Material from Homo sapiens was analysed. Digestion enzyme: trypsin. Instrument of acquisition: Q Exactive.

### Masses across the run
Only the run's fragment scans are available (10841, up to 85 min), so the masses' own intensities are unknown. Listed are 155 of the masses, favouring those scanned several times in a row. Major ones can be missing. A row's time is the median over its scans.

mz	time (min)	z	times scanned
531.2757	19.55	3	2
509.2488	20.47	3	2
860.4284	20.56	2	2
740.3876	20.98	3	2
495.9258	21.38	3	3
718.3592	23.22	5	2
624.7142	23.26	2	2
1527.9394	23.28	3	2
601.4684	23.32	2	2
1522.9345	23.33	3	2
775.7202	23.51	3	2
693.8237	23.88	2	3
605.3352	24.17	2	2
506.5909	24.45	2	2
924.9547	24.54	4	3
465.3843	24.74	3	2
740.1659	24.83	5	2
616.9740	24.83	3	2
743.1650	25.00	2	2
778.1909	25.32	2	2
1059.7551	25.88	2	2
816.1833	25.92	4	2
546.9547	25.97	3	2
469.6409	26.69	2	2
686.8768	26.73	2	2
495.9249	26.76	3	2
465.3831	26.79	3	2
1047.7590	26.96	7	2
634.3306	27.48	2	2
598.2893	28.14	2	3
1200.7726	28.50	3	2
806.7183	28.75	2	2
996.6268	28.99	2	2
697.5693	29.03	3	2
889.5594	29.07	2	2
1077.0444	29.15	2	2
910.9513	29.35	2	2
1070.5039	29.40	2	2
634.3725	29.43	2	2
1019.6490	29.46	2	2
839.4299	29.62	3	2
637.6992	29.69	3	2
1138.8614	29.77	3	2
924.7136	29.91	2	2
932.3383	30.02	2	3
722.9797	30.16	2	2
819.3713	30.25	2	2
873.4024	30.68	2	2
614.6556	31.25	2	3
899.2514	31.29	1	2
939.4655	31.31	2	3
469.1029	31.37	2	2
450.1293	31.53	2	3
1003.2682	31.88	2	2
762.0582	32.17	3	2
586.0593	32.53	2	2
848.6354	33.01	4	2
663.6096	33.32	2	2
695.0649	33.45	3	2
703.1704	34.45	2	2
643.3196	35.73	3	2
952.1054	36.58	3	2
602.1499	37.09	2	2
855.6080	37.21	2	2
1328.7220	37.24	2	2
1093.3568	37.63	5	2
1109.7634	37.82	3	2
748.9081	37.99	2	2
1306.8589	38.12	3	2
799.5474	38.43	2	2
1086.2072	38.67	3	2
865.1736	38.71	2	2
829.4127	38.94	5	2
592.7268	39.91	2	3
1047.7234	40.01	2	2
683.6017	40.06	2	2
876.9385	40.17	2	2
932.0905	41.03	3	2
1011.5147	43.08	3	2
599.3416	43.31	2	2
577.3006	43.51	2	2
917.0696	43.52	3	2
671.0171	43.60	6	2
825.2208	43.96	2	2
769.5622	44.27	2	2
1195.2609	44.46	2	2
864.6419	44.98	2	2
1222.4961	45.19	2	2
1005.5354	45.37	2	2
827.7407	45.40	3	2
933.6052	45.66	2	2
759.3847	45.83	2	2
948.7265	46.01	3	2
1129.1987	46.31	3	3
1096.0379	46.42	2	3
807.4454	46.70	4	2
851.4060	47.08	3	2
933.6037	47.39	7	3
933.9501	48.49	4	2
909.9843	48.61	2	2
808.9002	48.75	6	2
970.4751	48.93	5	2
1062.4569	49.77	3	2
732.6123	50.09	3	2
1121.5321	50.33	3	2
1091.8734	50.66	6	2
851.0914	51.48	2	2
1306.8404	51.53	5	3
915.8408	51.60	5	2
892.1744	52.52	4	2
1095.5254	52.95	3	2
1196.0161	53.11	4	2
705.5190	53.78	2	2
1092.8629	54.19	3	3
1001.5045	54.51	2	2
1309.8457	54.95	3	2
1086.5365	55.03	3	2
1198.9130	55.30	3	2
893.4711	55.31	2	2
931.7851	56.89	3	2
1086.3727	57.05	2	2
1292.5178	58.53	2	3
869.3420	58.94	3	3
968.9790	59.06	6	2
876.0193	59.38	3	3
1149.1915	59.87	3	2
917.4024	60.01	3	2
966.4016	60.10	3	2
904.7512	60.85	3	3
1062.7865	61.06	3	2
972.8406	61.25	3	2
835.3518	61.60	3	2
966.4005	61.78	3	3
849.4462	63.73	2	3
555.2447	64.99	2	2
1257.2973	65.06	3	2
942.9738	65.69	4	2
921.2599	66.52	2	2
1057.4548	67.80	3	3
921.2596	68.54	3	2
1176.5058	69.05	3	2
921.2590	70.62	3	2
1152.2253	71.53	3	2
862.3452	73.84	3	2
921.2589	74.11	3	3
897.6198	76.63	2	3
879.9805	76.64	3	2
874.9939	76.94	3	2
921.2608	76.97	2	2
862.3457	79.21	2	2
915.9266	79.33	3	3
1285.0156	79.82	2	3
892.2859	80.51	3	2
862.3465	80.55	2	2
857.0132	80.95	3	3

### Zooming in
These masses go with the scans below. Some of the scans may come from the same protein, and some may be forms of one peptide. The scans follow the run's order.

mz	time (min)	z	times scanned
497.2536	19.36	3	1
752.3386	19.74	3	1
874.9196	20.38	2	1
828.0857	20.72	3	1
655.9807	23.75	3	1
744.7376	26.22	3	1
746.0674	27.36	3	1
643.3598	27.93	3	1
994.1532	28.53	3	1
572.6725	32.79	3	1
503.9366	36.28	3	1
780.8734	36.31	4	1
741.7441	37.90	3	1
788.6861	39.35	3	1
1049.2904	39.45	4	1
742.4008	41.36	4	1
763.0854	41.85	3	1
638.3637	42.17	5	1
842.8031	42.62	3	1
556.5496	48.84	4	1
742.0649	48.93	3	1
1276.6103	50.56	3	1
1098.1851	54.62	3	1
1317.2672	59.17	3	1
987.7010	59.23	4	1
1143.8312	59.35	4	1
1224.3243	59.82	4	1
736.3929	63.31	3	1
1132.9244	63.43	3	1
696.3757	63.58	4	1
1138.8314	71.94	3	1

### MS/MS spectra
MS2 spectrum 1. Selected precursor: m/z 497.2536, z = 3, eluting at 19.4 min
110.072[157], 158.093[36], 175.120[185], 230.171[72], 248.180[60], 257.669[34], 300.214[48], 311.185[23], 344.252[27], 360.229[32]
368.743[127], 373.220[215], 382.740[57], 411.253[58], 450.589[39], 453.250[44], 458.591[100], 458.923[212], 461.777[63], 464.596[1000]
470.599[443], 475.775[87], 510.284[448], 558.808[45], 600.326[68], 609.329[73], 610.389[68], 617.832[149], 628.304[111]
Best match: [+229.1629]-RQLHGES[+79.9663]PTR [99%]
From: Regulating synaptic membrane exocytosis protein 2 (RIMS2, Q9UQ26)
Peak identities:
110.072[157] imm H, 158.093[36] y1-17, 175.120[185] y1, 230.171[72] whole tag, 248.180[60] unassigned, 257.669[34] b2^2, 300.214[48] unassigned, 311.185[23] unassigned, 344.252[27] unassigned, 360.229[32] unassigned
368.743[127] unassigned, 373.220[215] y3, 382.740[57] b4^2, 411.253[58] b5^2, 450.589[39] unassigned, 453.250[44] unassigned, 458.591[100] unassigned, 458.923[212] unassigned, 461.777[63] unassigned, 464.596[1000] parent-98^3
470.599[443] unassigned, 475.775[87] b6^2, 510.284[448] b7-98^2, 558.808[45] b8-98^2, 600.326[68] unassigned, 609.329[73] b9-98^2, 610.389[68] b3-17, 617.832[149] unassigned, 628.304[111] y6-98

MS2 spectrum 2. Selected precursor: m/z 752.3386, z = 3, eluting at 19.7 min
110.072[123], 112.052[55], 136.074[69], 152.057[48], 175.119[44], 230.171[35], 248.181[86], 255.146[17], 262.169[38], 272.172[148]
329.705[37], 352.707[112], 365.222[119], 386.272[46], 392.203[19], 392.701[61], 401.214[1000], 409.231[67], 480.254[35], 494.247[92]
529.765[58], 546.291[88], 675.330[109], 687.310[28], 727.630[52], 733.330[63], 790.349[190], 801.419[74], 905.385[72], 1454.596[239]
Best match: [+229.1629]-RHYN[+0.9840]GEAYEDDEHHPR [99%]
From: DnaJ homolog subfamily A member 1 (DNAJA1, P31689)
Peak identities:
110.072[123] imm H, 112.052[55] unassigned, 136.074[69] imm Y, 152.057[48] unassigned, 175.119[44] y1, 230.171[35] whole tag, 248.181[86] unassigned, 255.146[17] y2-17, 262.169[38] b2^2, 272.172[148] y2
329.705[37] unassigned, 352.707[112] unassigned, 365.222[119] unassigned, 386.272[46] b1, 392.203[19] y3-17, 392.701[61] b4-17^2, 401.214[1000] b4^2, 409.231[67] y3, 480.254[35] unassigned, 494.247[92] b6^2
529.765[58] b7^2, 546.291[88] y4, 675.330[109] y5, 687.310[28] unassigned, 727.630[52] unassigned, 733.330[63] b10^2, 790.349[190] unassigned, 801.419[74] b4, 905.385[72] y7, 1454.596[239] y12

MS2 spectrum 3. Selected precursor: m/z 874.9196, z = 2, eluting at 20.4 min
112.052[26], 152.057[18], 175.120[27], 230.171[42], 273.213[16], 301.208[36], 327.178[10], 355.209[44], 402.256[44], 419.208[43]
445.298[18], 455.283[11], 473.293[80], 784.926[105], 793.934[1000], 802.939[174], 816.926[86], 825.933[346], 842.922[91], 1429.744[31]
Best match: [+229.1629]-ATAPQTQHVS[+79.9663]PM[+15.9949]R [80%] or [+229.1629]-ATAPQT[+79.9663]QHVSPM[+15.9949]R [10%]
Same sequence; the site is what is uncertain.
From: Elongation factor 1-delta (EEF1D, P29692)
Peak identities (first sequence):
112.052[26] unassigned, 152.057[18] unassigned, 175.120[27] y1, 230.171[42] whole tag, 273.213[16] a1, 301.208[36] b1, 327.178[10] unassigned, 355.209[44] y3-64, 402.256[44] b2, 419.208[43] y3
445.298[18] a3, 455.283[11] b3-18, 473.293[80] b3, 784.926[105] unassigned, 793.934[1000] unassigned, 802.939[174] unassigned, 816.926[86] unassigned, 825.933[346] parent-98^2, 842.922[91] parent-64^2, 1429.744[31] unassigned

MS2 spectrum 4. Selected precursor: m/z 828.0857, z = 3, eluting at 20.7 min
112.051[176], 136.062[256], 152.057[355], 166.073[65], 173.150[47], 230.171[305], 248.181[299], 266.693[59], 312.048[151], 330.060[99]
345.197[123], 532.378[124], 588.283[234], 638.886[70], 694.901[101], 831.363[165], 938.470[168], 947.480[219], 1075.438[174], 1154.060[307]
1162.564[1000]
Best match: [+229.1629]-DQDQDEDEEEK[+229.1629]EK[+229.1629]R selected as M+2 [90%]
From: General transcription factor IIF subunit 1 (GTF2F1, P35269)
Peak identities:
112.051[176] unassigned, 136.062[256] unassigned, 152.057[355] unassigned, 166.073[65] unassigned, 173.150[47] unassigned, 230.171[305] whole tag, 248.181[299] unassigned, 266.693[59] y2^2, 312.048[151] unassigned, 330.060[99] unassigned
345.197[123] b1, 532.378[124] y2, 588.283[234] b3, 638.886[70] y6^2, 694.901[101] unassigned, 831.363[165] b5, 938.470[168] y11-17^2, 947.480[219] unassigned, 1075.438[174] b7, 1154.060[307] unassigned
1162.564[1000] unassigned

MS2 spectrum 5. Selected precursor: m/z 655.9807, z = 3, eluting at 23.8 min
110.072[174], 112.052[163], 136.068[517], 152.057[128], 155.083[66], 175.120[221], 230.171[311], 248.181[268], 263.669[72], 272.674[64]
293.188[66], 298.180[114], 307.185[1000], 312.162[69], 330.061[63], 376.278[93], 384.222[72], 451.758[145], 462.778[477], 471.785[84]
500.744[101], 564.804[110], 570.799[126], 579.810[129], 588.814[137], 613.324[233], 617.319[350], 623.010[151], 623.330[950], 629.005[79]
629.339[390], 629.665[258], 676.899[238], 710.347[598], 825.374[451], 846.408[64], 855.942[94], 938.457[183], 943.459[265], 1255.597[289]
Best match: [+229.1629]-RASS[+79.9663]PGYIDSPTYSR [90%] or [+229.1629]-RAS[+79.9663]SPGYIDSPTYSR [10%]
Same sequence; the site is what is uncertain.
From: Actin-binding LIM protein 3 (ABLIM3, O94929)
Peak identities (first sequence):
110.072[174] unassigned, 112.052[163] unassigned, 136.068[517] unassigned, 152.057[128] unassigned, 155.083[66] int PG, 175.120[221] y1, 230.171[311] whole tag, 248.181[268] unassigned, 263.669[72] b3-18^2, 272.674[64] b3^2
293.188[66] unassigned, 298.180[114] unassigned, 307.185[1000] b4-98^2, 312.162[69] y5^2, 330.061[63] unassigned, 376.278[93] unassigned, 384.222[72] b6-98^2, 451.758[145] unassigned, 462.778[477] unassigned, 471.785[84] unassigned
500.744[101] unassigned, 564.804[110] unassigned, 570.799[126] unassigned, 579.810[129] b9-98^2, 588.814[137] unassigned, 613.324[233] unassigned, 617.319[350] unassigned, 623.010[151] unassigned, 623.330[950] unassigned, 629.005[79] unassigned
629.339[390] unassigned, 629.665[258] unassigned, 676.899[238] unassigned, 710.347[598] y6, 825.374[451] y7, 846.408[64] unassigned, 855.942[94] unassigned, 938.457[183] y8, 943.459[265] unassigned, 1255.597[289] y11

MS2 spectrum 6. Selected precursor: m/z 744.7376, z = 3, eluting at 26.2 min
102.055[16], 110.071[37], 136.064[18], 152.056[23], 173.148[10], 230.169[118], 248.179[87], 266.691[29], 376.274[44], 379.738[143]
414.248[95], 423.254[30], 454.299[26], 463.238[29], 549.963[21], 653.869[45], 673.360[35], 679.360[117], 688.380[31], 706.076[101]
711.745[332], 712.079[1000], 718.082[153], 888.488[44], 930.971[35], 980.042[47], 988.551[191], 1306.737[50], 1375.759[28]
Best match: [+229.1629]-EK[+229.1629]LQSFDS[+79.9663]PERK[+229.1629] selected as M+1 [80%] or something else [20%]
From: RNA-binding protein 6 (RBM6, P78332), if the peptide is right
Peak identities:
102.055[16] imm E, 110.071[37] unassigned, 136.064[18] unassigned, 152.056[23] unassigned, 173.148[10] unassigned, 230.169[118] whole tag, 248.179[87] unassigned, 266.691[29] y2^2, 376.274[44] y1, 379.738[143] y4^2
414.248[95] y5-98^2, 423.254[30] unassigned, 454.299[26] unassigned, 463.238[29] y5^2, 549.963[21] unassigned, 653.869[45] b7^2, 673.360[35] unassigned, 679.360[117] unassigned, 688.380[31] b8-98^2, 706.076[101] unassigned
711.745[332] parent-98^3, 712.079[1000] parent-98^3 M+1, 718.082[153] unassigned, 888.488[44] unassigned, 930.971[35] unassigned, 980.042[47] unassigned, 988.551[191] unassigned, 1306.737[50] b7, 1375.759[28] b8-98

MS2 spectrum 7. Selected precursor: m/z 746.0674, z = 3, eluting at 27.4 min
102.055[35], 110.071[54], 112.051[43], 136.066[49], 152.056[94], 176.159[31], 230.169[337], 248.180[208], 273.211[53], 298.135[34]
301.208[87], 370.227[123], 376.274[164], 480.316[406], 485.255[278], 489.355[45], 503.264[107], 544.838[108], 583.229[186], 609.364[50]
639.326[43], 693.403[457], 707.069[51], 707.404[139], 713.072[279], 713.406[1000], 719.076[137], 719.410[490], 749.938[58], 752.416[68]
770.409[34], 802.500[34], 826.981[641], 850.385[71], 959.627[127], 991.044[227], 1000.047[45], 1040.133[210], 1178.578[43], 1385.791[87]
Best match: [+229.1629]-AS[+79.9663]DPGLPAEEPK[+229.1629]EK[+229.1629] selected as M+1 [99%]
From: Multifunctional protein CAD (CAD, P27708)
Peak identities:
102.055[35] imm E, 110.071[54] unassigned, 112.051[43] unassigned, 136.066[49] unassigned, 152.056[94] unassigned, 176.159[31] unassigned, 230.169[337] whole tag, 248.180[208] unassigned, 273.211[53] a1, 298.135[34] unassigned
301.208[87] b1, 370.227[123] b2-98, 376.274[164] y1, 480.316[406] y4^2, 485.255[278] b3-98, 489.355[45] unassigned, 503.264[107] unassigned, 544.838[108] y5^2, 583.229[186] b3, 609.364[50] y6^2
639.326[43] b5-98, 693.403[457] y8^2, 707.069[51] unassigned, 707.404[139] unassigned, 713.072[279] parent-98^3, 713.406[1000] parent-98^3 M+1, 719.076[137] unassigned, 719.410[490] unassigned, 749.938[58] y9^2, 752.416[68] b6-98
770.409[34] unassigned, 802.500[34] unassigned, 826.981[641] y11^2, 850.385[71] b6, 959.627[127] y4, 991.044[227] unassigned, 1000.047[45] unassigned, 1040.133[210] unassigned, 1178.578[43] b10-98, 1385.791[87] y8

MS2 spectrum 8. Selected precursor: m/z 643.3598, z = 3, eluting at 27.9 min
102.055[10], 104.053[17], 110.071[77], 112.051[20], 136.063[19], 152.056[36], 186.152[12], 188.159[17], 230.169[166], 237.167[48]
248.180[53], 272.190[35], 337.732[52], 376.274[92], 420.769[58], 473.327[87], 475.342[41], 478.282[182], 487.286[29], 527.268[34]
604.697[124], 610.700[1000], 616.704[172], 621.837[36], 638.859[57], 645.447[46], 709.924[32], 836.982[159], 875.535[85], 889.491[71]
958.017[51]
Best match: [+229.1629]-K[+229.1629]SPS[+79.9663]DTEGLVK[+229.1629] [80%] or [+229.1629]-K[+229.1629]S[+79.9663]PSDTEGLVK[+229.1629] [15%]
Same sequence; the site is what is uncertain.
From: Myelin protein zero-like protein 1 (MPZL1, O95297)
Peak identities (first sequence):
102.055[10] imm E, 104.053[17] unassigned, 110.071[77] unassigned, 112.051[20] unassigned, 136.063[19] unassigned, 152.056[36] unassigned, 186.152[12] unassigned, 188.159[17] unassigned, 230.169[166] whole tag, 237.167[48] unassigned
248.180[53] unassigned, 272.190[35] unassigned, 337.732[52] b2^2, 376.274[92] y1, 420.769[58] b4-98^2, 473.327[87] unassigned, 475.342[41] y2, 478.282[182] b5-98^2, 487.286[29] unassigned, 527.268[34] b5^2
604.697[124] unassigned, 610.700[1000] parent-98^3, 616.704[172] unassigned, 621.837[36] b8-98^2, 638.859[57] unassigned, 645.447[46] y4, 709.924[32] unassigned, 836.982[159] unassigned, 875.535[85] y6, 889.491[71] unassigned
958.017[51] unassigned

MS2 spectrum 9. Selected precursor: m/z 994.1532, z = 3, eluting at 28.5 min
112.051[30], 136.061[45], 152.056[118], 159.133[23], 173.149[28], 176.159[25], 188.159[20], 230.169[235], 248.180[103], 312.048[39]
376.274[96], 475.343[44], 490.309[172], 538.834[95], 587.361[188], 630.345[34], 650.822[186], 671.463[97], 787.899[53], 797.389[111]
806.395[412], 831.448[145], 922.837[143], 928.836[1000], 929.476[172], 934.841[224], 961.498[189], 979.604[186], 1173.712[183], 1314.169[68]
Best match: [+229.1629]-AGTRTDS[+79.9663]REDEIS[+79.9663]PPPPNPVVK[+229.1629] [85%] or something else [15%]
From: cAMP-dependent protein kinase type I-alpha regulatory subunit (PRKAR1A, P10644)
Peak identities:
112.051[30] unassigned, 136.061[45] unassigned, 152.056[118] unassigned, 159.133[23] unassigned, 173.149[28] unassigned, 176.159[25] unassigned, 188.159[20] unassigned, 230.169[235] whole tag, 248.180[103] unassigned, 312.048[39] unassigned
376.274[96] y1, 475.343[44] y2, 490.309[172] y7^2, 538.834[95] y8^2, 587.361[188] y9^2, 630.345[34] unassigned, 650.822[186] b10-98^2, 671.463[97] y4, 787.899[53] unassigned, 797.389[111] unassigned
806.395[412] unassigned, 831.448[145] b6, 922.837[143] unassigned, 928.836[1000] unassigned, 929.476[172] unassigned, 934.841[224] unassigned, 961.498[189] parent-98^3, 979.604[186] y7, 1173.712[183] y9, 1314.169[68] unassigned

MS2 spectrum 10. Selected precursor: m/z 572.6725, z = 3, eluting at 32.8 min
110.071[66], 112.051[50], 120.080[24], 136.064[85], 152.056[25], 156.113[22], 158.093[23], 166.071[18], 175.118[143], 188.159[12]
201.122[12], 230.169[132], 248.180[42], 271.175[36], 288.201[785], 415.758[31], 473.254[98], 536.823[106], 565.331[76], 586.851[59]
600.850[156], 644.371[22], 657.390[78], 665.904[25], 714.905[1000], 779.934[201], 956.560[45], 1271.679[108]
Best match: [+229.1629]-GADK[+229.1629]IEGAIDIR [99%]
From: 1-phosphatidylinositol 4,5-bisphosphate phosphodiesterase gamma-1 (PLCG1, P19174)
Peak identities:
110.071[66] unassigned, 112.051[50] unassigned, 120.080[24] unassigned, 136.064[85] unassigned, 152.056[25] unassigned, 156.113[22] unassigned, 158.093[23] y1-17, 166.071[18] unassigned, 175.118[143] y1, 188.159[12] unassigned
201.122[12] unassigned, 230.169[132] whole tag, 248.180[42] unassigned, 271.175[36] y2-17, 288.201[785] y2, 415.758[31] b4^2, 473.254[98] b3, 536.823[106] b6^2, 565.331[76] b7^2, 586.851[59] unassigned
600.850[156] b8^2, 644.371[22] y6, 657.390[78] b9^2, 665.904[25] unassigned, 714.905[1000] b10^2, 779.934[201] unassigned, 956.560[45] unassigned, 1271.679[108] unassigned

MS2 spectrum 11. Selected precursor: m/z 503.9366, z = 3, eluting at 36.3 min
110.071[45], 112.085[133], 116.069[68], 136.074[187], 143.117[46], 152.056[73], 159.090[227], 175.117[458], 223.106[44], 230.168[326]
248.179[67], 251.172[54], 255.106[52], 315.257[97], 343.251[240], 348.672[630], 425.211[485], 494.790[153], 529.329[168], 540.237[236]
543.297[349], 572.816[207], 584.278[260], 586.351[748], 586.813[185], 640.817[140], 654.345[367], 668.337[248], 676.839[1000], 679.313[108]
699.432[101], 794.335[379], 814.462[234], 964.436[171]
Best match: [+229.1629]-LWGIDRDSYR [99%]
From: cAMP-dependent protein kinase type I-alpha regulatory subunit (PRKAR1A, P10644) (or a close relative)
Peak identities:
110.071[45] unassigned, 112.085[133] imm R-17, 116.069[68] unassigned, 136.074[187] imm Y, 143.117[46] unassigned, 152.056[73] unassigned, 159.090[227] imm W, 175.117[458] y1, 223.106[44] unassigned, 230.168[326] whole tag
248.179[67] unassigned, 251.172[54] unassigned, 255.106[52] unassigned, 315.257[97] a1, 343.251[240] b1, 348.672[630] y5^2, 425.211[485] y3, 494.790[153] unassigned, 529.329[168] b2, 540.237[236] y4
543.297[349] b7^2, 572.816[207] unassigned, 584.278[260] y9^2, 586.351[748] b3, 586.813[185] b8^2, 640.817[140] unassigned, 654.345[367] unassigned, 668.337[248] b9^2, 676.839[1000] unassigned, 679.313[108] y5-17
699.432[101] b4, 794.335[379] y6-17, 814.462[234] b5, 964.436[171] y8-17

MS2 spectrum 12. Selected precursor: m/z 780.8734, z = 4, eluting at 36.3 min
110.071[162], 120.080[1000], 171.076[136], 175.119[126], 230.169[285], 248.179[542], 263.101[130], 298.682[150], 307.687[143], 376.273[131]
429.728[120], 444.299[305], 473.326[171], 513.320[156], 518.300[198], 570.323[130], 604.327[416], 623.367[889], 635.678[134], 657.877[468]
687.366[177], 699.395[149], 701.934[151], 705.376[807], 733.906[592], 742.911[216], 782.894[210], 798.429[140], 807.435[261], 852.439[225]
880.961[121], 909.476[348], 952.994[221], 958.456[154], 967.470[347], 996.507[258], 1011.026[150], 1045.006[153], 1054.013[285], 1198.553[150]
Best match: [+229.1629]-TIC[+57.0215]TFDSSGFESM[+15.9949]S[+79.9663]PIK[+229.1629]ETVSSR [85%] or something else [15%]
From: Cell division cycle-associated protein 2 (CDCA2, Q69YH5)
Peak identities:
110.071[162] unassigned, 120.080[1000] imm F, 171.076[136] unassigned, 175.119[126] y1, 230.169[285] whole tag, 248.179[542] unassigned, 263.101[130] int FD, 298.682[150] unassigned, 307.687[143] unassigned, 376.273[131] unassigned
429.728[120] unassigned, 444.299[305] b2, 473.326[171] unassigned, 513.320[156] unassigned, 518.300[198] y7^2, 570.323[130] unassigned, 604.327[416] b3, 623.367[889] y9^2, 635.678[134] unassigned, 657.877[468] y10-98^2
687.366[177] b4-18, 699.395[149] unassigned, 701.934[151] unassigned, 705.376[807] b4, 733.906[592] unassigned, 742.911[216] unassigned, 782.894[210] unassigned, 798.429[140] unassigned, 807.435[261] unassigned, 852.439[225] b5
880.961[121] unassigned, 909.476[348] unassigned, 952.994[221] unassigned, 958.456[154] unassigned, 967.470[347] b6, 996.507[258] unassigned, 1011.026[150] unassigned, 1045.006[153] unassigned, 1054.013[285] unassigned, 1198.553[150] b9

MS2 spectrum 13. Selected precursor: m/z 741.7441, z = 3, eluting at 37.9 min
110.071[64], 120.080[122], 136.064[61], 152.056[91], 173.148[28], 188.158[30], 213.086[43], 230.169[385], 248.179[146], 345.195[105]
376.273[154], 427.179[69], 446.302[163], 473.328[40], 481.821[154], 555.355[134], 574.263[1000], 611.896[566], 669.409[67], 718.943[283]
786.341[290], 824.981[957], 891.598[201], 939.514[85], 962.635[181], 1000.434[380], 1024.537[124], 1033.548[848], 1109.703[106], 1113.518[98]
Best match: [+229.1629]-DNDPDVDLFAGTK[+229.1629]K[+229.1629] selected as M+1 [99%]
From: WASH complex subunit 2A (WASHC2A, Q641Q2) (or a close relative)
Peak identities:
110.071[64] unassigned, 120.080[122] imm F, 136.064[61] unassigned, 152.056[91] unassigned, 173.148[28] unassigned, 188.158[30] unassigned, 213.086[43] int DP, 230.169[385] whole tag, 248.179[146] unassigned, 345.195[105] b1
376.273[154] y1, 427.179[69] int DPDV, 446.302[163] y4^2, 473.328[40] unassigned, 481.821[154] y5^2, 555.355[134] y6^2, 574.263[1000] b3, 611.896[566] y7^2, 669.409[67] y8^2, 718.943[283] y9^2
786.341[290] b5, 824.981[957] y11^2, 891.598[201] y4, 939.514[85] y13^2, 962.635[181] y5, 1000.434[380] b7, 1024.537[124] unassigned, 1033.548[848] unassigned, 1109.703[106] y6, 1113.518[98] b8

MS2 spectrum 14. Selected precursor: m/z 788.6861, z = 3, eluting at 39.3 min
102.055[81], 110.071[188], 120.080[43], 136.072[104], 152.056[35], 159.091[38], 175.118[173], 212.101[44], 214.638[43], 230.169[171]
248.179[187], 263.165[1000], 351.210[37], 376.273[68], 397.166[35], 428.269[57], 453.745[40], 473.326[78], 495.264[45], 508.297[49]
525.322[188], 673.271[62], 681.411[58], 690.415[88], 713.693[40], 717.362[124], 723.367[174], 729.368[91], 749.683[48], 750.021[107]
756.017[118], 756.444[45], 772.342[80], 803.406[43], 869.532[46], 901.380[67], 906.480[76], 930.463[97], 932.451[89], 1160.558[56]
Best match: [+229.1629]-S[+79.9663]FEVEEVETPNST[+79.9663]PPRR selected as M+1 [85%] or [+229.1629]-S[+79.9663]FEVEEVETPNS[+79.9663]TPPRR selected as M+1 [15%]
Same sequence; the site is what is uncertain.
From: Septin-9 (SEPTIN9, Q9UHD8)
Peak identities (first sequence):
102.055[81] imm E, 110.071[188] unassigned, 120.080[43] imm F, 136.072[104] unassigned, 152.056[35] unassigned, 159.091[38] unassigned, 175.118[173] y1, 212.101[44] int PN, 214.638[43] y3^2, 230.169[171] whole tag
248.179[187] unassigned, 263.165[1000] y4^2, 351.210[37] int PPR, 376.273[68] unassigned, 397.166[35] b1, 428.269[57] y3, 453.745[40] y8-98^2, 473.326[78] unassigned, 495.264[45] unassigned, 508.297[49] y4-17
525.322[188] y4, 673.271[62] b3, 681.411[58] unassigned, 690.415[88] unassigned, 713.693[40] unassigned, 717.362[124] unassigned, 723.367[174] unassigned, 729.368[91] unassigned, 749.683[48] unassigned, 750.021[107] unassigned
756.017[118] unassigned, 756.444[45] unassigned, 772.342[80] b4, 803.406[43] b5-98, 869.532[46] unassigned, 901.380[67] b5, 906.480[76] y8-98, 930.463[97] unassigned, 932.451[89] b6-98, 1160.558[56] b8-98

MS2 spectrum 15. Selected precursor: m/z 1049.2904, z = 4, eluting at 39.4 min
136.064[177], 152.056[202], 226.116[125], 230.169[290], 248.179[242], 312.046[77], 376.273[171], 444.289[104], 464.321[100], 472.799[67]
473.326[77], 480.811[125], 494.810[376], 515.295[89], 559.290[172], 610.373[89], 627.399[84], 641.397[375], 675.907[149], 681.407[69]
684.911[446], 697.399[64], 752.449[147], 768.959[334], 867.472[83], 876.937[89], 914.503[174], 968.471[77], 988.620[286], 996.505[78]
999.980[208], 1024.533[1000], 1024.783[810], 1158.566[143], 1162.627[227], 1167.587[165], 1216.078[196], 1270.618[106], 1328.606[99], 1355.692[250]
Best match: [+229.1629]-AK[+229.1629]TQTPPVSPAPQPTEERLPSS[+79.9663]PVYEDAASFK[+229.1629] selected as M+1 [65%] or [+229.1629]-AK[+229.1629]TQTPPVSPAPQPTEERLPS[+79.9663]SPVYEDAASFK[+229.1629] selected as M+1 [15%] or [+229.1629]-AK[+229.1629]TQTPPVSPAPQPT[+79.9663]EERLPSSPVYEDAASFK[+229.1629] selected as M+1 [5%] or something else [15%]
Same sequence; the site is what is uncertain.
From: Src substrate cortactin (CTTN, Q14247)
Peak identities (first sequence):
136.064[177] unassigned, 152.056[202] unassigned, 226.116[125] unassigned, 230.169[290] whole tag, 248.179[242] unassigned, 312.046[77] unassigned, 376.273[171] y1, 444.289[104] b4^2, 464.321[100] unassigned, 472.799[67] unassigned
473.326[77] unassigned, 480.811[125] unassigned, 494.810[376] b5^2, 515.295[89] unassigned, 559.290[172] unassigned, 610.373[89] y3, 627.399[84] unassigned, 641.397[375] b8^2, 675.907[149] b9-18^2, 681.407[69] y4
684.911[446] b9^2, 697.399[64] unassigned, 752.449[147] y5, 768.959[334] b11^2, 867.472[83] y6, 876.937[89] unassigned, 914.503[174] unassigned, 968.471[77] unassigned, 988.620[286] b5, 996.505[78] y7
999.980[208] unassigned, 1024.533[1000] parent-98^4, 1024.783[810] parent-98^4 M+1, 1158.566[143] unassigned, 1162.627[227] unassigned, 1167.587[165] y19-98^2, 1216.078[196] unassigned, 1270.618[106] unassigned, 1328.606[99] unassigned, 1355.692[250] y10

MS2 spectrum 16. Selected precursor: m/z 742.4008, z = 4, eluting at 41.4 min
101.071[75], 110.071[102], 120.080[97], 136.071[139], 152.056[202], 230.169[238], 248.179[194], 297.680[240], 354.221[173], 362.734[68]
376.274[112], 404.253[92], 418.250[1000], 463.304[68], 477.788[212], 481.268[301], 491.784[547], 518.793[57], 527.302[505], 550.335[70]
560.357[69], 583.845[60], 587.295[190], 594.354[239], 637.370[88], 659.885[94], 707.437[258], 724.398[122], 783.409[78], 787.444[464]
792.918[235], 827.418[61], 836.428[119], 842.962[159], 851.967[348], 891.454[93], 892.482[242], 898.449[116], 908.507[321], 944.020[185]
Best match: [+229.1629]-NHLLQFALESPAK[+229.1629]S[+79.9663]PASSSSK[+229.1629] [98%]
From: E3 ubiquitin-protein ligase RAD18 (RAD18, Q9NS91)
Peak identities:
101.071[75] imm Q, 110.071[102] imm H, 120.080[97] imm F, 136.071[139] unassigned, 152.056[202] unassigned, 230.169[238] whole tag, 248.179[194] unassigned, 297.680[240] b3^2, 354.221[173] b4^2, 362.734[68] unassigned
376.274[112] y1, 404.253[92] unassigned, 418.250[1000] b5^2, 463.304[68] y2, 477.788[212] unassigned, 481.268[301] b2, 491.784[547] b6^2, 518.793[57] b7-17^2, 527.302[505] b7^2, 550.335[70] y3
560.357[69] unassigned, 583.845[60] b8^2, 587.295[190] unassigned, 594.354[239] b3, 637.370[88] y4, 659.885[94] y9-98^2, 707.437[258] b4, 724.398[122] y5, 783.409[78] unassigned, 787.444[464] y12-98^2
792.918[235] y11^2, 827.418[61] unassigned, 836.428[119] y12^2, 842.962[159] unassigned, 851.967[348] y13-98^2, 891.454[93] unassigned, 892.482[242] y7, 898.449[116] unassigned, 908.507[321] y14-98^2, 944.020[185] y15-98^2

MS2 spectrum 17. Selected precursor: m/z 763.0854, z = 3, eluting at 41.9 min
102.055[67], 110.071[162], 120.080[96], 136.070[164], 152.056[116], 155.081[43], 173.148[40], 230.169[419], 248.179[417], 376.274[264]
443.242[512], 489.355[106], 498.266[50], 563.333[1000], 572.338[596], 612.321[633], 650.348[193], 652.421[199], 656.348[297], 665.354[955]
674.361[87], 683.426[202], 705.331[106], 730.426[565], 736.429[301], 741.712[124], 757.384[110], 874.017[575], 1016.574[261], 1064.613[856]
Best match: [+229.1629]-SGS[+79.9663]PK[+229.1629]LDPSEVYLK[+229.1629] [80%] or [+229.1629]-S[+79.9663]GSPK[+229.1629]LDPSEVYLK[+229.1629] [10%]
Same sequence; the site is what is uncertain.
From: Membrane-associated guanylate kinase, WW and PDZ domain-containing protein 3 (MAGI3, Q5TCQ9)
Peak identities (first sequence):
102.055[67] imm E, 110.071[162] unassigned, 120.080[96] unassigned, 136.070[164] unassigned, 152.056[116] unassigned, 155.081[43] unassigned, 173.148[40] unassigned, 230.169[419] whole tag, 248.179[417] unassigned, 376.274[264] y1
443.242[512] b3-98, 489.355[106] y2, 498.266[50] b5^2, 563.333[1000] b7-98^2, 572.338[596] unassigned, 612.321[633] b7^2, 650.348[193] unassigned, 652.421[199] y3, 656.348[297] unassigned, 665.354[955] unassigned
674.361[87] unassigned, 683.426[202] int PK[+229.1629]LD, 705.331[106] unassigned, 730.426[565] parent-98^3, 736.429[301] unassigned, 741.712[124] unassigned, 757.384[110] unassigned, 874.017[575] y11^2, 1016.574[261] unassigned, 1064.613[856] y7

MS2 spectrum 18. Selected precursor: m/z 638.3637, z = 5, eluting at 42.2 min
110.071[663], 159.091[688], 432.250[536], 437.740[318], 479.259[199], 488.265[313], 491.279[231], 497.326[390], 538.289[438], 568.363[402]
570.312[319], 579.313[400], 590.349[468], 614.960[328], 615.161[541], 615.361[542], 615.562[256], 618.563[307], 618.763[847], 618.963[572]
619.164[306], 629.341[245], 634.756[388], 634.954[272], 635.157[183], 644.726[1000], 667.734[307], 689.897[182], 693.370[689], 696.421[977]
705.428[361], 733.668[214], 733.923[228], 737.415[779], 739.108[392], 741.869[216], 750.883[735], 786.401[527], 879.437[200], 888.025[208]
Best match: [+229.1629]-NFVFHTLS[+79.9663]PVK[+229.1629]AEAAK[+229.1629]ESSK[+229.1629] selected as M+1 [45%] or [+229.1629]-NFVFHT[+79.9663]LSPVK[+229.1629]AEAAK[+229.1629]ESSK[+229.1629] selected as M+1 [15%] or something else [40%]
Same sequence; the site is what is uncertain.
From: Claspin (CLSPN, Q9HAW4), if the peptide is right
Peak identities (first sequence):
110.071[663] imm H, 159.091[688] unassigned, 432.250[536] unassigned, 437.740[318] b5^2, 479.259[199] b6-18^2, 488.265[313] b6^2, 491.279[231] b2, 497.326[390] unassigned, 538.289[438] unassigned, 568.363[402] unassigned
570.312[319] unassigned, 579.313[400] b8-98^2, 590.349[468] b3, 614.960[328] unassigned, 615.161[541] unassigned, 615.361[542] unassigned, 615.562[256] unassigned, 618.563[307] parent-98^5, 618.763[847] parent-98^5 M+1, 618.963[572] parent-98^5 M+2
619.164[306] parent-98^5 M+3, 629.341[245] unassigned, 634.756[388] parent-17^5, 634.954[272] parent-17^5 M+1, 635.157[183] parent-17^5 M+2, 644.726[1000] y12^3, 667.734[307] unassigned, 689.897[182] y9^2, 693.370[689] unassigned, 696.421[977] unassigned
705.428[361] unassigned, 733.668[214] unassigned, 733.923[228] unassigned, 737.415[779] b4, 739.108[392] unassigned, 741.869[216] unassigned, 750.883[735] unassigned, 786.401[527] unassigned, 879.437[200] unassigned, 888.025[208] unassigned

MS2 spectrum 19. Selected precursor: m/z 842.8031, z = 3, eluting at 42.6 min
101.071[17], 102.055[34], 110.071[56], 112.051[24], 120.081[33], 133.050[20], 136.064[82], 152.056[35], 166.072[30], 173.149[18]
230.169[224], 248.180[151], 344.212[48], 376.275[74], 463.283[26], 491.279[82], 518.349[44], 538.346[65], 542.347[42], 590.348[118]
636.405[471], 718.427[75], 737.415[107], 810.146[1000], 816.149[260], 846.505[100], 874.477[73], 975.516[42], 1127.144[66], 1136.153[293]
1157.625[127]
Best match: [+229.1629]-NFVFHTLS[+79.9663]PVK[+229.1629]AEAAK[+229.1629] [98%]
From: Claspin (CLSPN, Q9HAW4)
Peak identities:
101.071[17] unassigned, 102.055[34] imm E, 110.071[56] imm H, 112.051[24] unassigned, 120.081[33] imm F, 133.050[20] unassigned, 136.064[82] unassigned, 152.056[35] unassigned, 166.072[30] unassigned, 173.149[18] unassigned
230.169[224] whole tag, 248.180[151] unassigned, 344.212[48] b1, 376.275[74] y1, 463.283[26] a2, 491.279[82] b2, 518.349[44] y3, 538.346[65] y6^2, 542.347[42] unassigned, 590.348[118] b3
636.405[471] y8^2, 718.427[75] y5, 737.415[107] b4, 810.146[1000] parent-98^3, 816.149[260] unassigned, 846.505[100] y12-98^2, 874.477[73] b5, 975.516[42] b6, 1127.144[66] unassigned, 1136.153[293] unassigned
1157.625[127] b8-98

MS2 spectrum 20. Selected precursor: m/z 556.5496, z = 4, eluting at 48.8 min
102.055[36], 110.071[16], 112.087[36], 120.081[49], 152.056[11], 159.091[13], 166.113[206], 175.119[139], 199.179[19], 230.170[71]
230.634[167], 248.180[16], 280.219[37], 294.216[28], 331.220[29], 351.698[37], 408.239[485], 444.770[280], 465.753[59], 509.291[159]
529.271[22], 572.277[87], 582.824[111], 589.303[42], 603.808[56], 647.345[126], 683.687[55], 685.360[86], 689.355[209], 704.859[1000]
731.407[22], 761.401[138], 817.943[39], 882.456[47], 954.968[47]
Best match: [+229.1629]-K[+229.1629]WDEFEDILEERR [99%]
From: Dihydroxyacetone phosphate acyltransferase (GNPAT, O15228)
Peak identities:
102.055[36] imm E, 110.071[16] unassigned, 112.087[36] imm R-17, 120.081[49] imm F, 152.056[11] unassigned, 159.091[13] imm W, 166.113[206] y2^2, 175.119[139] y1, 199.179[19] unassigned, 230.170[71] whole tag
230.634[167] y3^2, 248.180[16] unassigned, 280.219[37] unassigned, 294.216[28] b1^2, 331.220[29] y2, 351.698[37] y5^2, 408.239[485] y6^2, 444.770[280] b3^2, 465.753[59] y7^2, 509.291[159] b4^2
529.271[22] unassigned, 572.277[87] y4-17, 582.824[111] b5^2, 589.303[42] y4, 603.808[56] y9^2, 647.345[126] b6^2, 683.687[55] b12^3, 685.360[86] y5-17, 689.355[209] unassigned, 704.859[1000] b7^2
731.407[22] unassigned, 761.401[138] b8^2, 817.943[39] b9^2, 882.456[47] b10^2, 954.968[47] unassigned

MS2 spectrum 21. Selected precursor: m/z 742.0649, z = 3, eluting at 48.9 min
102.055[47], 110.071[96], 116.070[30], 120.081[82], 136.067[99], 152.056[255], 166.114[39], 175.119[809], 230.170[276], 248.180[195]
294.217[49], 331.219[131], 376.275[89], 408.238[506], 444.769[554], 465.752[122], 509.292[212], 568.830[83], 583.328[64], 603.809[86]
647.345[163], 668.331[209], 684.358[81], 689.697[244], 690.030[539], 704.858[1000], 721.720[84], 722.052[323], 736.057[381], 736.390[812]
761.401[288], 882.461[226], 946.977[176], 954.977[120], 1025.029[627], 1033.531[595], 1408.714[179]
Best match: [+229.1629]-K[+229.1629]WDEFEDILEERR selected as M+1 [99%]
From: Dihydroxyacetone phosphate acyltransferase (GNPAT, O15228)
Peak identities:
102.055[47] imm E, 110.071[96] unassigned, 116.070[30] unassigned, 120.081[82] imm F, 136.067[99] unassigned, 152.056[255] unassigned, 166.114[39] y2^2, 175.119[809] y1, 230.170[276] whole tag, 248.180[195] unassigned
294.217[49] b1^2, 331.219[131] y2, 376.275[89] unassigned, 408.238[506] y6^2, 444.769[554] b3^2, 465.752[122] y7^2, 509.292[212] b4^2, 568.830[83] unassigned, 583.328[64] unassigned, 603.809[86] y9^2
647.345[163] b6^2, 668.331[209] y10^2, 684.358[81] unassigned, 689.697[244] unassigned, 690.030[539] unassigned, 704.858[1000] b7^2, 721.720[84] unassigned, 722.052[323] unassigned, 736.057[381] parent-17^3, 736.390[812] parent-17^3 M+1
761.401[288] b8^2, 882.461[226] b10^2, 946.977[176] b11^2, 954.977[120] unassigned, 1025.029[627] b12^2, 1033.531[595] unassigned, 1408.714[179] b7

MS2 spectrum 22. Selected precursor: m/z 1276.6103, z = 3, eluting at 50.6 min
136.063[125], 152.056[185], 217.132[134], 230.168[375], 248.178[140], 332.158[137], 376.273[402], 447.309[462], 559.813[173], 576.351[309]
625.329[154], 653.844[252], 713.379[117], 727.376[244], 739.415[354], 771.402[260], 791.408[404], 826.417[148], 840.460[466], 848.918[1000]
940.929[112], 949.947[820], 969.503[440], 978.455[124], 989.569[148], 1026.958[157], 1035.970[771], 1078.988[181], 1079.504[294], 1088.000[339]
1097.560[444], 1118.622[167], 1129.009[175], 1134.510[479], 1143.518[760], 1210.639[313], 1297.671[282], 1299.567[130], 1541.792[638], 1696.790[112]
Best match: [+229.1629]-C[+57.0215]K[+229.1629]LEEMGFQDSDGDSQPFSLQETYEAK[+229.1629] selected as M+1 [95%] or [+229.1629]-C[+57.0215]K[+229.1629]LEEMGFQDSDGDSQ[+0.9840]PFSLQETYEAK[+229.1629] [5%]
Deamidation and a 13C precursor both add about 1 Da.
From: Septin-8 (SEPTIN8, Q92599)
Peak identities (first sequence):
136.063[125] unassigned, 152.056[185] unassigned, 217.132[134] unassigned, 230.168[375] whole tag, 248.178[140] unassigned, 332.158[137] int PFS, 376.273[402] y1, 447.309[462] y2, 559.813[173] b5^2, 576.351[309] y3
625.329[154] b6^2, 653.844[252] b7^2, 713.379[117] unassigned, 727.376[244] b8^2, 739.415[354] y4, 771.402[260] y11^2, 791.408[404] b9^2, 826.417[148] y12-18^2, 840.460[466] y5, 848.918[1000] b10^2
940.929[112] unassigned, 949.947[820] b12^2, 969.503[440] y6, 978.455[124] b13^2, 989.569[148] b4, 1026.958[157] b14-18^2, 1035.970[771] b14^2, 1078.988[181] unassigned, 1079.504[294] unassigned, 1088.000[339] unassigned
1097.560[444] y7, 1118.622[167] b5, 1129.009[175] unassigned, 1134.510[479] b16-18^2, 1143.518[760] b16^2, 1210.639[313] y8, 1297.671[282] y9, 1299.567[130] unassigned, 1541.792[638] y11, 1696.790[112] unassigned

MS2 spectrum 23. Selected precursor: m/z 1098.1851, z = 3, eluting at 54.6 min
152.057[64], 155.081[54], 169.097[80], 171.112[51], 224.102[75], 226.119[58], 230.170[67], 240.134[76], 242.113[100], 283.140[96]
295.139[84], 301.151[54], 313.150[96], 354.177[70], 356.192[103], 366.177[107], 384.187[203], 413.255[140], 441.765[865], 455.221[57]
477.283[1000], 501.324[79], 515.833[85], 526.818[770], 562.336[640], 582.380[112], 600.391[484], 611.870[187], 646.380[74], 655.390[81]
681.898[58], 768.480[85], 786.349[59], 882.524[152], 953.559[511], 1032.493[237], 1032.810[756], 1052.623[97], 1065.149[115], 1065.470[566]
Best match: no confident match

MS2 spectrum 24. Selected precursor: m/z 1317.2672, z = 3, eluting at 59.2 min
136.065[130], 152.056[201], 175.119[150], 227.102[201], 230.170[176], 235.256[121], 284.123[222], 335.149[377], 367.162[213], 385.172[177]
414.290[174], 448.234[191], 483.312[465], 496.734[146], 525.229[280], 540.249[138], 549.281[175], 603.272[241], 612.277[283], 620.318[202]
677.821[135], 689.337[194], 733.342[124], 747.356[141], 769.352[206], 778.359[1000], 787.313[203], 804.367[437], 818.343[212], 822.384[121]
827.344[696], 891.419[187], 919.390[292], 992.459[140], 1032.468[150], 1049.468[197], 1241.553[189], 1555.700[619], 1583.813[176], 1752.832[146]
Best match: [+229.1629]-LAS[+79.9663]PSGSTSSGLEVVAPEGTSAPGGGPGTLDDS[+79.9663]ATIC[+57.0215]R selected as M+2 [90%]
From: Transcription intermediary factor 1-beta (TRIM28, Q13263)
Peak identities:
136.065[130] unassigned, 152.056[201] unassigned, 175.119[150] y1, 227.102[201] int PE, 230.170[176] whole tag, 235.256[121] unassigned, 284.123[222] int PEG, 335.149[377] y2, 367.162[213] unassigned, 385.172[177] int PEGT
414.290[174] b2, 448.234[191] y3, 483.312[465] b3-98, 496.734[146] unassigned, 525.229[280] unassigned, 540.249[138] unassigned, 549.281[175] y4, 603.272[241] unassigned, 612.277[283] unassigned, 620.318[202] y5
677.821[135] unassigned, 689.337[194] y6-98, 733.342[124] unassigned, 747.356[141] b5-18, 769.352[206] unassigned, 778.359[1000] y16-98^2, 787.313[203] y6, 804.367[437] y7-98, 818.343[212] y16-18^2, 822.384[121] b6
827.344[696] y16^2, 891.419[187] b7-18, 919.390[292] y8-98, 992.459[140] b8-18, 1032.468[150] y9-98, 1049.468[197] y22-98^2, 1241.553[189] b11, 1555.700[619] y16-98, 1583.813[176] unassigned, 1752.832[146] b16

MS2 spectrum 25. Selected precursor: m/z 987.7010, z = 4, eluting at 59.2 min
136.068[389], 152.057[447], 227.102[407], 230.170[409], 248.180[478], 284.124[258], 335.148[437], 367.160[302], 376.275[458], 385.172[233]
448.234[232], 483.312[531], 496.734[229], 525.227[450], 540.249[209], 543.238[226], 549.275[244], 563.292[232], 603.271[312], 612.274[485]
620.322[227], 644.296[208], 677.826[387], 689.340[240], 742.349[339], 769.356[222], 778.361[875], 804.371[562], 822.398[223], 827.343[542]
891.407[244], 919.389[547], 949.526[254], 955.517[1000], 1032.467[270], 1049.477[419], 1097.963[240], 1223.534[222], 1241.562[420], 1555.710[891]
Best match: [+229.1629]-LAS[+79.9663]PSGSTSSGLEVVAPEGTSAPGGGPGTLDDS[+79.9663]ATIC[+57.0215]R [90%]
From: Transcription intermediary factor 1-beta (TRIM28, Q13263)
Peak identities:
136.068[389] unassigned, 152.057[447] unassigned, 227.102[407] int PE, 230.170[409] whole tag, 248.180[478] unassigned, 284.124[258] int PEG, 335.148[437] y2, 367.160[302] unassigned, 376.275[458] unassigned, 385.172[233] int PEGT
448.234[232] y3, 483.312[531] b3-98, 496.734[229] unassigned, 525.227[450] unassigned, 540.249[209] unassigned, 543.238[226] int PEGTSA, 549.275[244] y4, 563.292[232] unassigned, 603.271[312] unassigned, 612.274[485] unassigned
620.322[227] y5, 644.296[208] y12-98^2, 677.826[387] unassigned, 689.340[240] y6-98, 742.349[339] unassigned, 769.356[222] unassigned, 778.361[875] y16-98^2, 804.371[562] b6-18, 822.398[223] b6, 827.343[542] y16^2
891.407[244] b7-18, 919.389[547] y8-98, 949.526[254] unassigned, 955.517[1000] unassigned, 1032.467[270] y9-98, 1049.477[419] y22-98^2, 1097.963[240] unassigned, 1223.534[222] b11-18, 1241.562[420] b11, 1555.710[891] y16-98

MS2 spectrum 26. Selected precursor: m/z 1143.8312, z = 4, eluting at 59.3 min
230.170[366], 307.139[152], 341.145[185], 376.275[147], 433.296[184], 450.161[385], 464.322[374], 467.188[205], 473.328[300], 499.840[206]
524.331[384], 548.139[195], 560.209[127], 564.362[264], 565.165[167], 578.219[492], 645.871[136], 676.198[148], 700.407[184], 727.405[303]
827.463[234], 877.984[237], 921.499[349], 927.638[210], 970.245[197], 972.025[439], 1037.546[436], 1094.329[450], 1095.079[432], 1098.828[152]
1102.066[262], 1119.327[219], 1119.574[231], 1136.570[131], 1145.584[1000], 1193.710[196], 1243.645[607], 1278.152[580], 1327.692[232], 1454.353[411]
Best match: [+229.1629]-LLEDS[+79.9663]DSEDEAAPS[+79.9663]PLQPALRPNPTAILDEAPK[+229.1629]PK[+229.1629] [35%] or [+229.1629]-LLEDSDS[+79.9663]EDEAAPS[+79.9663]PLQPALRPNPTAILDEAPK[+229.1629]PK[+229.1629] [15%] or [+229.1629]-LLEDS[+79.9663]DS[+79.9663]EDEAAPSPLQPALRPNPTAILDEAPK[+229.1629]PK[+229.1629] [10%] or something else [40%]
Same sequence; the site is what is uncertain.
From: Splicing factor YJU2 (YJU2, Q9BW85), if the peptide is right
Peak identities (first sequence):
230.170[366] whole tag, 307.139[152] unassigned, 341.145[185] unassigned, 376.275[147] y1, 433.296[184] unassigned, 450.161[385] unassigned, 464.322[374] y4^2, 467.188[205] unassigned, 473.328[300] y2, 499.840[206] y5^2
524.331[384] unassigned, 548.139[195] unassigned, 560.209[127] unassigned, 564.362[264] y6^2, 565.165[167] unassigned, 578.219[492] unassigned, 645.871[136] unassigned, 676.198[148] unassigned, 700.407[184] b4, 727.405[303] unassigned
827.463[234] unassigned, 877.984[237] unassigned, 921.499[349] unassigned, 927.638[210] y4, 970.245[197] unassigned, 972.025[439] unassigned, 1037.546[436] unassigned, 1094.329[450] unassigned, 1095.079[432] unassigned, 1098.828[152] unassigned
1102.066[262] unassigned, 1119.327[219] parent-98^4, 1119.574[231] parent-98^4 M+1, 1136.570[131] unassigned, 1145.584[1000] unassigned, 1193.710[196] y18^2, 1243.645[607] unassigned, 1278.152[580] unassigned, 1327.692[232] unassigned, 1454.353[411] unassigned

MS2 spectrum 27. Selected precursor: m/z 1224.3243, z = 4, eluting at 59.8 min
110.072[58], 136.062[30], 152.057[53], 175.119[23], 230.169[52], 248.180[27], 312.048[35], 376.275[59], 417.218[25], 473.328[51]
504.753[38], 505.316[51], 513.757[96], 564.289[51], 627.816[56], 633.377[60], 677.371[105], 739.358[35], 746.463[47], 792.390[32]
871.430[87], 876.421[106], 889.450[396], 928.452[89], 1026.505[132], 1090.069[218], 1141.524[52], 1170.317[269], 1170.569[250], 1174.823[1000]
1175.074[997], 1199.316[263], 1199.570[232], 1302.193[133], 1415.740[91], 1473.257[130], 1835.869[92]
Best match: [+229.1629]-T[+79.9663]GEK[+229.1629]PNGSVEPERELDLPVDLDDIS[+79.9663]EADLDHPDLFQNR selected as M+1 [45%] or [+229.1629]-TGEK[+229.1629]PNGS[+79.9663]VEPERELDLPVDLDDIS[+79.9663]EADLDHPDLFQNR selected as M+1 [45%]
Same sequence; the site is what is uncertain.
From: Secretogranin-2 (SCG2, P13521)
Peak identities (first sequence):
110.072[58] imm H, 136.062[30] unassigned, 152.057[53] unassigned, 175.119[23] y1, 230.169[52] whole tag, 248.180[27] unassigned, 312.048[35] unassigned, 376.275[59] unassigned, 417.218[25] y3, 473.328[51] unassigned
504.753[38] y8-18^2, 505.316[51] unassigned, 513.757[96] y8^2, 564.289[51] y4, 627.816[56] y10^2, 633.377[60] unassigned, 677.371[105] y5, 739.358[35] unassigned, 746.463[47] unassigned, 792.390[32] y6
871.430[87] y7-18, 876.421[106] y15-98^2, 889.450[396] y7, 928.452[89] unassigned, 1026.505[132] y8, 1090.069[218] b16-98^2, 1141.524[52] y9, 1170.317[269] unassigned, 1170.569[250] unassigned, 1174.823[1000] unassigned
1175.074[997] unassigned, 1199.316[263] unassigned, 1199.570[232] parent-98^4, 1302.193[133] b20-98^2, 1415.740[91] unassigned, 1473.257[130] unassigned, 1835.869[92] unassigned

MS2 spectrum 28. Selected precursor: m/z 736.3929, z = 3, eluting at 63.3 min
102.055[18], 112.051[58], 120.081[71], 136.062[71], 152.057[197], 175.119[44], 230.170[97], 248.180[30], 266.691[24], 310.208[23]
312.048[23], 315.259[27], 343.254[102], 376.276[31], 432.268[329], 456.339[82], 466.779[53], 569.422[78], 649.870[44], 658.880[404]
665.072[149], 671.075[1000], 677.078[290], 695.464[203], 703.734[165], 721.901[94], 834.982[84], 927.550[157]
Best match: [+229.1629]-LLLGS[+79.9663]PSSLS[+79.9663]PFSK[+229.1629]R [85%] or something else [15%]
From: BCL11 transcription factor A (BCL11A, Q9H165)
Peak identities:
102.055[18] unassigned, 112.051[58] unassigned, 120.081[71] imm F, 136.062[71] unassigned, 152.057[197] unassigned, 175.119[44] y1, 230.170[97] whole tag, 248.180[30] unassigned, 266.691[24] y2^2, 310.208[23] y3^2
312.048[23] unassigned, 315.259[27] a1, 343.254[102] b1, 376.276[31] unassigned, 432.268[329] y5^2, 456.339[82] b2, 466.779[53] y6-98^2, 569.422[78] b3, 649.870[44] unassigned, 658.880[404] y10-98^2
665.072[149] unassigned, 671.075[1000] unassigned, 677.078[290] unassigned, 695.464[203] b5-98, 703.734[165] parent-98^3, 721.901[94] unassigned, 834.982[84] unassigned, 927.550[157] unassigned

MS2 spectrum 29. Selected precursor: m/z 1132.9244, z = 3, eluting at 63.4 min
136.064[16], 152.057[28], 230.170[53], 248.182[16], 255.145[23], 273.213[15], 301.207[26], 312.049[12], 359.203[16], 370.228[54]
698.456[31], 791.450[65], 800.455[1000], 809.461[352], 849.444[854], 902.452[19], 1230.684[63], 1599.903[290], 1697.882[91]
Best match: no reliable match

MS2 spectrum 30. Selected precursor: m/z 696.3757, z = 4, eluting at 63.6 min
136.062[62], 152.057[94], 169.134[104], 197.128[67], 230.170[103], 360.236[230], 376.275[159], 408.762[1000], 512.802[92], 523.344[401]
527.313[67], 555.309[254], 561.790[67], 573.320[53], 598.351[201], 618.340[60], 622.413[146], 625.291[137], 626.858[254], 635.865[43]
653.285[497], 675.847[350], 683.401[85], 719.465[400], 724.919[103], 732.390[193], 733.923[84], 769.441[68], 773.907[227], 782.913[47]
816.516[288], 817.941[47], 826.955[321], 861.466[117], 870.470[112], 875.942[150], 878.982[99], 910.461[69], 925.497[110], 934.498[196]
Best match: [+229.1629]-VS[+79.9663]LERLDLDLTADSQPPVFK[+229.1629] selected as M+1 [99%]
From: Transcription intermediary factor 1-beta (TRIM28, Q13263)
Peak identities:
136.062[62] unassigned, 152.057[94] unassigned, 169.134[104] int PV-28, 197.128[67] int PV, 230.170[103] whole tag, 360.236[230] y4^2, 376.275[159] y1, 408.762[1000] y5^2, 512.802[92] b7-98^2, 523.344[401] y2
527.313[67] unassigned, 555.309[254] unassigned, 561.790[67] b7^2, 573.320[53] unassigned, 598.351[201] unassigned, 618.340[60] unassigned, 622.413[146] y3, 625.291[137] unassigned, 626.858[254] b9-98^2, 635.865[43] unassigned
653.285[497] unassigned, 675.847[350] b9^2, 683.401[85] b10-98^2, 719.465[400] y4, 724.919[103] unassigned, 732.390[193] b10^2, 733.923[84] b11-98^2, 769.441[68] b12-98^2, 773.907[227] unassigned, 782.913[47] b11^2
816.516[288] y5, 817.941[47] unassigned, 826.955[321] b13-98^2, 861.466[117] unassigned, 870.470[112] b14-98^2, 875.942[150] b13^2, 878.982[99] unassigned, 910.461[69] b14-18^2, 925.497[110] unassigned, 934.498[196] b15-98^2

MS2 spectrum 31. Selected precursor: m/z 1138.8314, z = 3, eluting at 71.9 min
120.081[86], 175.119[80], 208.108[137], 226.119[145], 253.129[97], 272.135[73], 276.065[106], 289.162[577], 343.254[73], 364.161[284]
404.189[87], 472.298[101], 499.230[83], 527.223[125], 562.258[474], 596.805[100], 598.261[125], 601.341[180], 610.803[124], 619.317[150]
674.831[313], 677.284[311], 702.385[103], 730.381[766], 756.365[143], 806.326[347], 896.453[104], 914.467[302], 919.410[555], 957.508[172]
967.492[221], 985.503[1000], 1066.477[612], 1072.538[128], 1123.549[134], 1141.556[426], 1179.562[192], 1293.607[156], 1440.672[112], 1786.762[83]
Best match: [+229.1629]-LEEEPSASS[+79.9663]PQYAC[+57.0215]DFNLFLEDSADNR selected as M+1 [95%]
From: DNA excision repair protein ERCC-6-like (ERCC6L, Q2NKX8)
Peak identities:
120.081[86] imm F, 175.119[80] y1, 208.108[137] unassigned, 226.119[145] int PQ, 253.129[97] unassigned, 272.135[73] y2-17, 276.065[106] int C[+57.0215]D, 289.162[577] y2, 343.254[73] b1, 364.161[284] unassigned
404.189[87] y3, 472.298[101] b2, 499.230[83] unassigned, 527.223[125] unassigned, 562.258[474] y5, 596.805[100] unassigned, 598.261[125] unassigned, 601.341[180] b3, 610.803[124] unassigned, 619.317[150] unassigned
674.831[313] unassigned, 677.284[311] y6, 702.385[103] a4, 730.381[766] b4, 756.365[143] unassigned, 806.326[347] y7, 896.453[104] b6-18, 914.467[302] b6, 919.410[555] y8, 957.508[172] a7
967.492[221] b7-18, 985.503[1000] b7, 1066.477[612] y9, 1072.538[128] b8, 1123.549[134] unassigned, 1141.556[426] b9-98, 1179.562[192] y10, 1293.607[156] y11, 1440.672[112] y12, 1786.762[83] y15

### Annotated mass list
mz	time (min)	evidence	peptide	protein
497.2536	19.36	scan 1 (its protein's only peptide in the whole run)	[+229.1629]-RQLHGES[+79.9663]PTR	RIMS2 (rests on one peptide)
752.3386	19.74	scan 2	[+229.1629]-RHYN[+0.9840]GEAYEDDEHHPR	DNAJA1
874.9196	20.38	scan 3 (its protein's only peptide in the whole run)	[+229.1629]-ATAPQTQHVS[+79.9663]PM[+15.9949]R (site uncertain)	EEF1D (rests on one peptide)
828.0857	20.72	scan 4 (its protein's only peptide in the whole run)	[+229.1629]-DQDQDEDEEEK[+229.1629]EK[+229.1629]R selected as M+2	GTF2F1 (rests on one peptide)
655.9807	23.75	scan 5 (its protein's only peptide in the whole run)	[+229.1629]-RASS[+79.9663]PGYIDSPTYSR (site uncertain)	ABLIM3 (rests on one peptide)
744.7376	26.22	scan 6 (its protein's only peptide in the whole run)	[+229.1629]-EK[+229.1629]LQSFDS[+79.9663]PERK[+229.1629] selected as M+1 (uncertain)	RBM6, if the peptide is right (rests on one peptide)
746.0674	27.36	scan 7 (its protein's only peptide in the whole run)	[+229.1629]-AS[+79.9663]DPGLPAEEPK[+229.1629]EK[+229.1629] selected as M+1	CAD (rests on one peptide)
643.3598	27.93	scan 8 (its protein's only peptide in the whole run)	[+229.1629]-K[+229.1629]SPS[+79.9663]DTEGLVK[+229.1629] (site uncertain)	MPZL1 (rests on one peptide)
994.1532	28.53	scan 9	[+229.1629]-AGTRTDS[+79.9663]REDEIS[+79.9663]PPPPNPVVK[+229.1629]	PRKAR1A
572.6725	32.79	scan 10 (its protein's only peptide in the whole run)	[+229.1629]-GADK[+229.1629]IEGAIDIR	PLCG1 (rests on one peptide)
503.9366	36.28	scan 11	[+229.1629]-LWGIDRDSYR	PRKAR1A (or a close relative)
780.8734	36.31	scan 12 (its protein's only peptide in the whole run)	[+229.1629]-TIC[+57.0215]TFDSSGFESM[+15.9949]S[+79.9663]PIK[+229.1629]ETVSSR	CDCA2 (rests on one peptide)
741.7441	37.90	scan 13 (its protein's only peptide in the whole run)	[+229.1629]-DNDPDVDLFAGTK[+229.1629]K[+229.1629] selected as M+1	WASHC2A (or a close relative) (rests on one peptide)
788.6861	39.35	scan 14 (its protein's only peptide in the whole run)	[+229.1629]-S[+79.9663]FEVEEVETPNST[+79.9663]PPRR selected as M+1 (site uncertain)	SEPTIN9 (rests on one peptide)
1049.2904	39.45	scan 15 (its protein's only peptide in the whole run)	[+229.1629]-AK[+229.1629]TQTPPVSPAPQPTEERLPSS[+79.9663]PVYEDAASFK[+229.1629] selected as M+1 (site uncertain)	CTTN (rests on one peptide)
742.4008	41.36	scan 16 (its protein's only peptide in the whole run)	[+229.1629]-NHLLQFALESPAK[+229.1629]S[+79.9663]PASSSSK[+229.1629]	RAD18 (rests on one peptide)
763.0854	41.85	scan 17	[+229.1629]-SGS[+79.9663]PK[+229.1629]LDPSEVYLK[+229.1629] (site uncertain)	MAGI3
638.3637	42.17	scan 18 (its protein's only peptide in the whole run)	[+229.1629]-NFVFHTLS[+79.9663]PVK[+229.1629]AEAAK[+229.1629]ESSK[+229.1629] selected as M+1 (only a guess)	CLSPN, if the peptide is right (rests on one peptide)
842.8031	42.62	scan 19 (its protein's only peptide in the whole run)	[+229.1629]-NFVFHTLS[+79.9663]PVK[+229.1629]AEAAK[+229.1629]	CLSPN (rests on one peptide)
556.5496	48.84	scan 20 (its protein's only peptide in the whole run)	[+229.1629]-K[+229.1629]WDEFEDILEERR	GNPAT (rests on one peptide)
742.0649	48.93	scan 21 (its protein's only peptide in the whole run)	[+229.1629]-K[+229.1629]WDEFEDILEERR selected as M+1	GNPAT (rests on one peptide)
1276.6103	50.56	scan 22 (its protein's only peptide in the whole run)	[+229.1629]-C[+57.0215]K[+229.1629]LEEMGFQDSDGDSQPFSLQETYEAK[+229.1629] selected as M+1	SEPTIN8 (rests on one peptide)
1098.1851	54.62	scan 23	unassigned	-
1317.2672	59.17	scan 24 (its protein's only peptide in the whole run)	[+229.1629]-LAS[+79.9663]PSGSTSSGLEVVAPEGTSAPGGGPGTLDDS[+79.9663]ATIC[+57.0215]R selected as M+2	TRIM28 (rests on one peptide)
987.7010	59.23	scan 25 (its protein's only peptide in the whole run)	[+229.1629]-LAS[+79.9663]PSGSTSSGLEVVAPEGTSAPGGGPGTLDDS[+79.9663]ATIC[+57.0215]R	TRIM28 (rests on one peptide)
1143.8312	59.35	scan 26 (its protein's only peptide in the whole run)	[+229.1629]-LLEDS[+79.9663]DSEDEAAPS[+79.9663]PLQPALRPNPTAILDEAPK[+229.1629]PK[+229.1629] (only a guess)	YJU2, if the peptide is right (rests on one peptide)
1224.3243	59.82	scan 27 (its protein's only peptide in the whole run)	[+229.1629]-T[+79.9663]GEK[+229.1629]PNGSVEPERELDLPVDLDDIS[+79.9663]EADLDHPDLFQNR selected as M+1 (site uncertain)	SCG2 (rests on one peptide)
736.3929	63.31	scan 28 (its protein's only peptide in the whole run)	[+229.1629]-LLLGS[+79.9663]PSSLS[+79.9663]PFSK[+229.1629]R	BCL11A (rests on one peptide)
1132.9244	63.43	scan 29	unassigned	-
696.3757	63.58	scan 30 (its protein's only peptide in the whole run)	[+229.1629]-VS[+79.9663]LERLDLDLTADSQPPVFK[+229.1629] selected as M+1	TRIM28 (rests on one peptide)
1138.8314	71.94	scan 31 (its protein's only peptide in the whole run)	[+229.1629]-LEEEPSASS[+79.9663]PQYAC[+57.0215]DFNLFLEDSADNR selected as M+1	ERCC6L (rests on one peptide)

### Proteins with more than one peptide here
- Scans 9 and 11: 2 peptides of cAMP-dependent protein kinase type I-alpha regulatory subunit (PRKAR1A, P10644). These scans cover residues 71-92 and 223-232 of its 381 residues. 1 of the peptides could also come from a close relative.
- Scans 24, 25 and 30: 2 peptides of Transcription intermediary factor 1-beta (TRIM28, Q13263). These scans cover residues 488-507 and 592-629 of its 835 residues.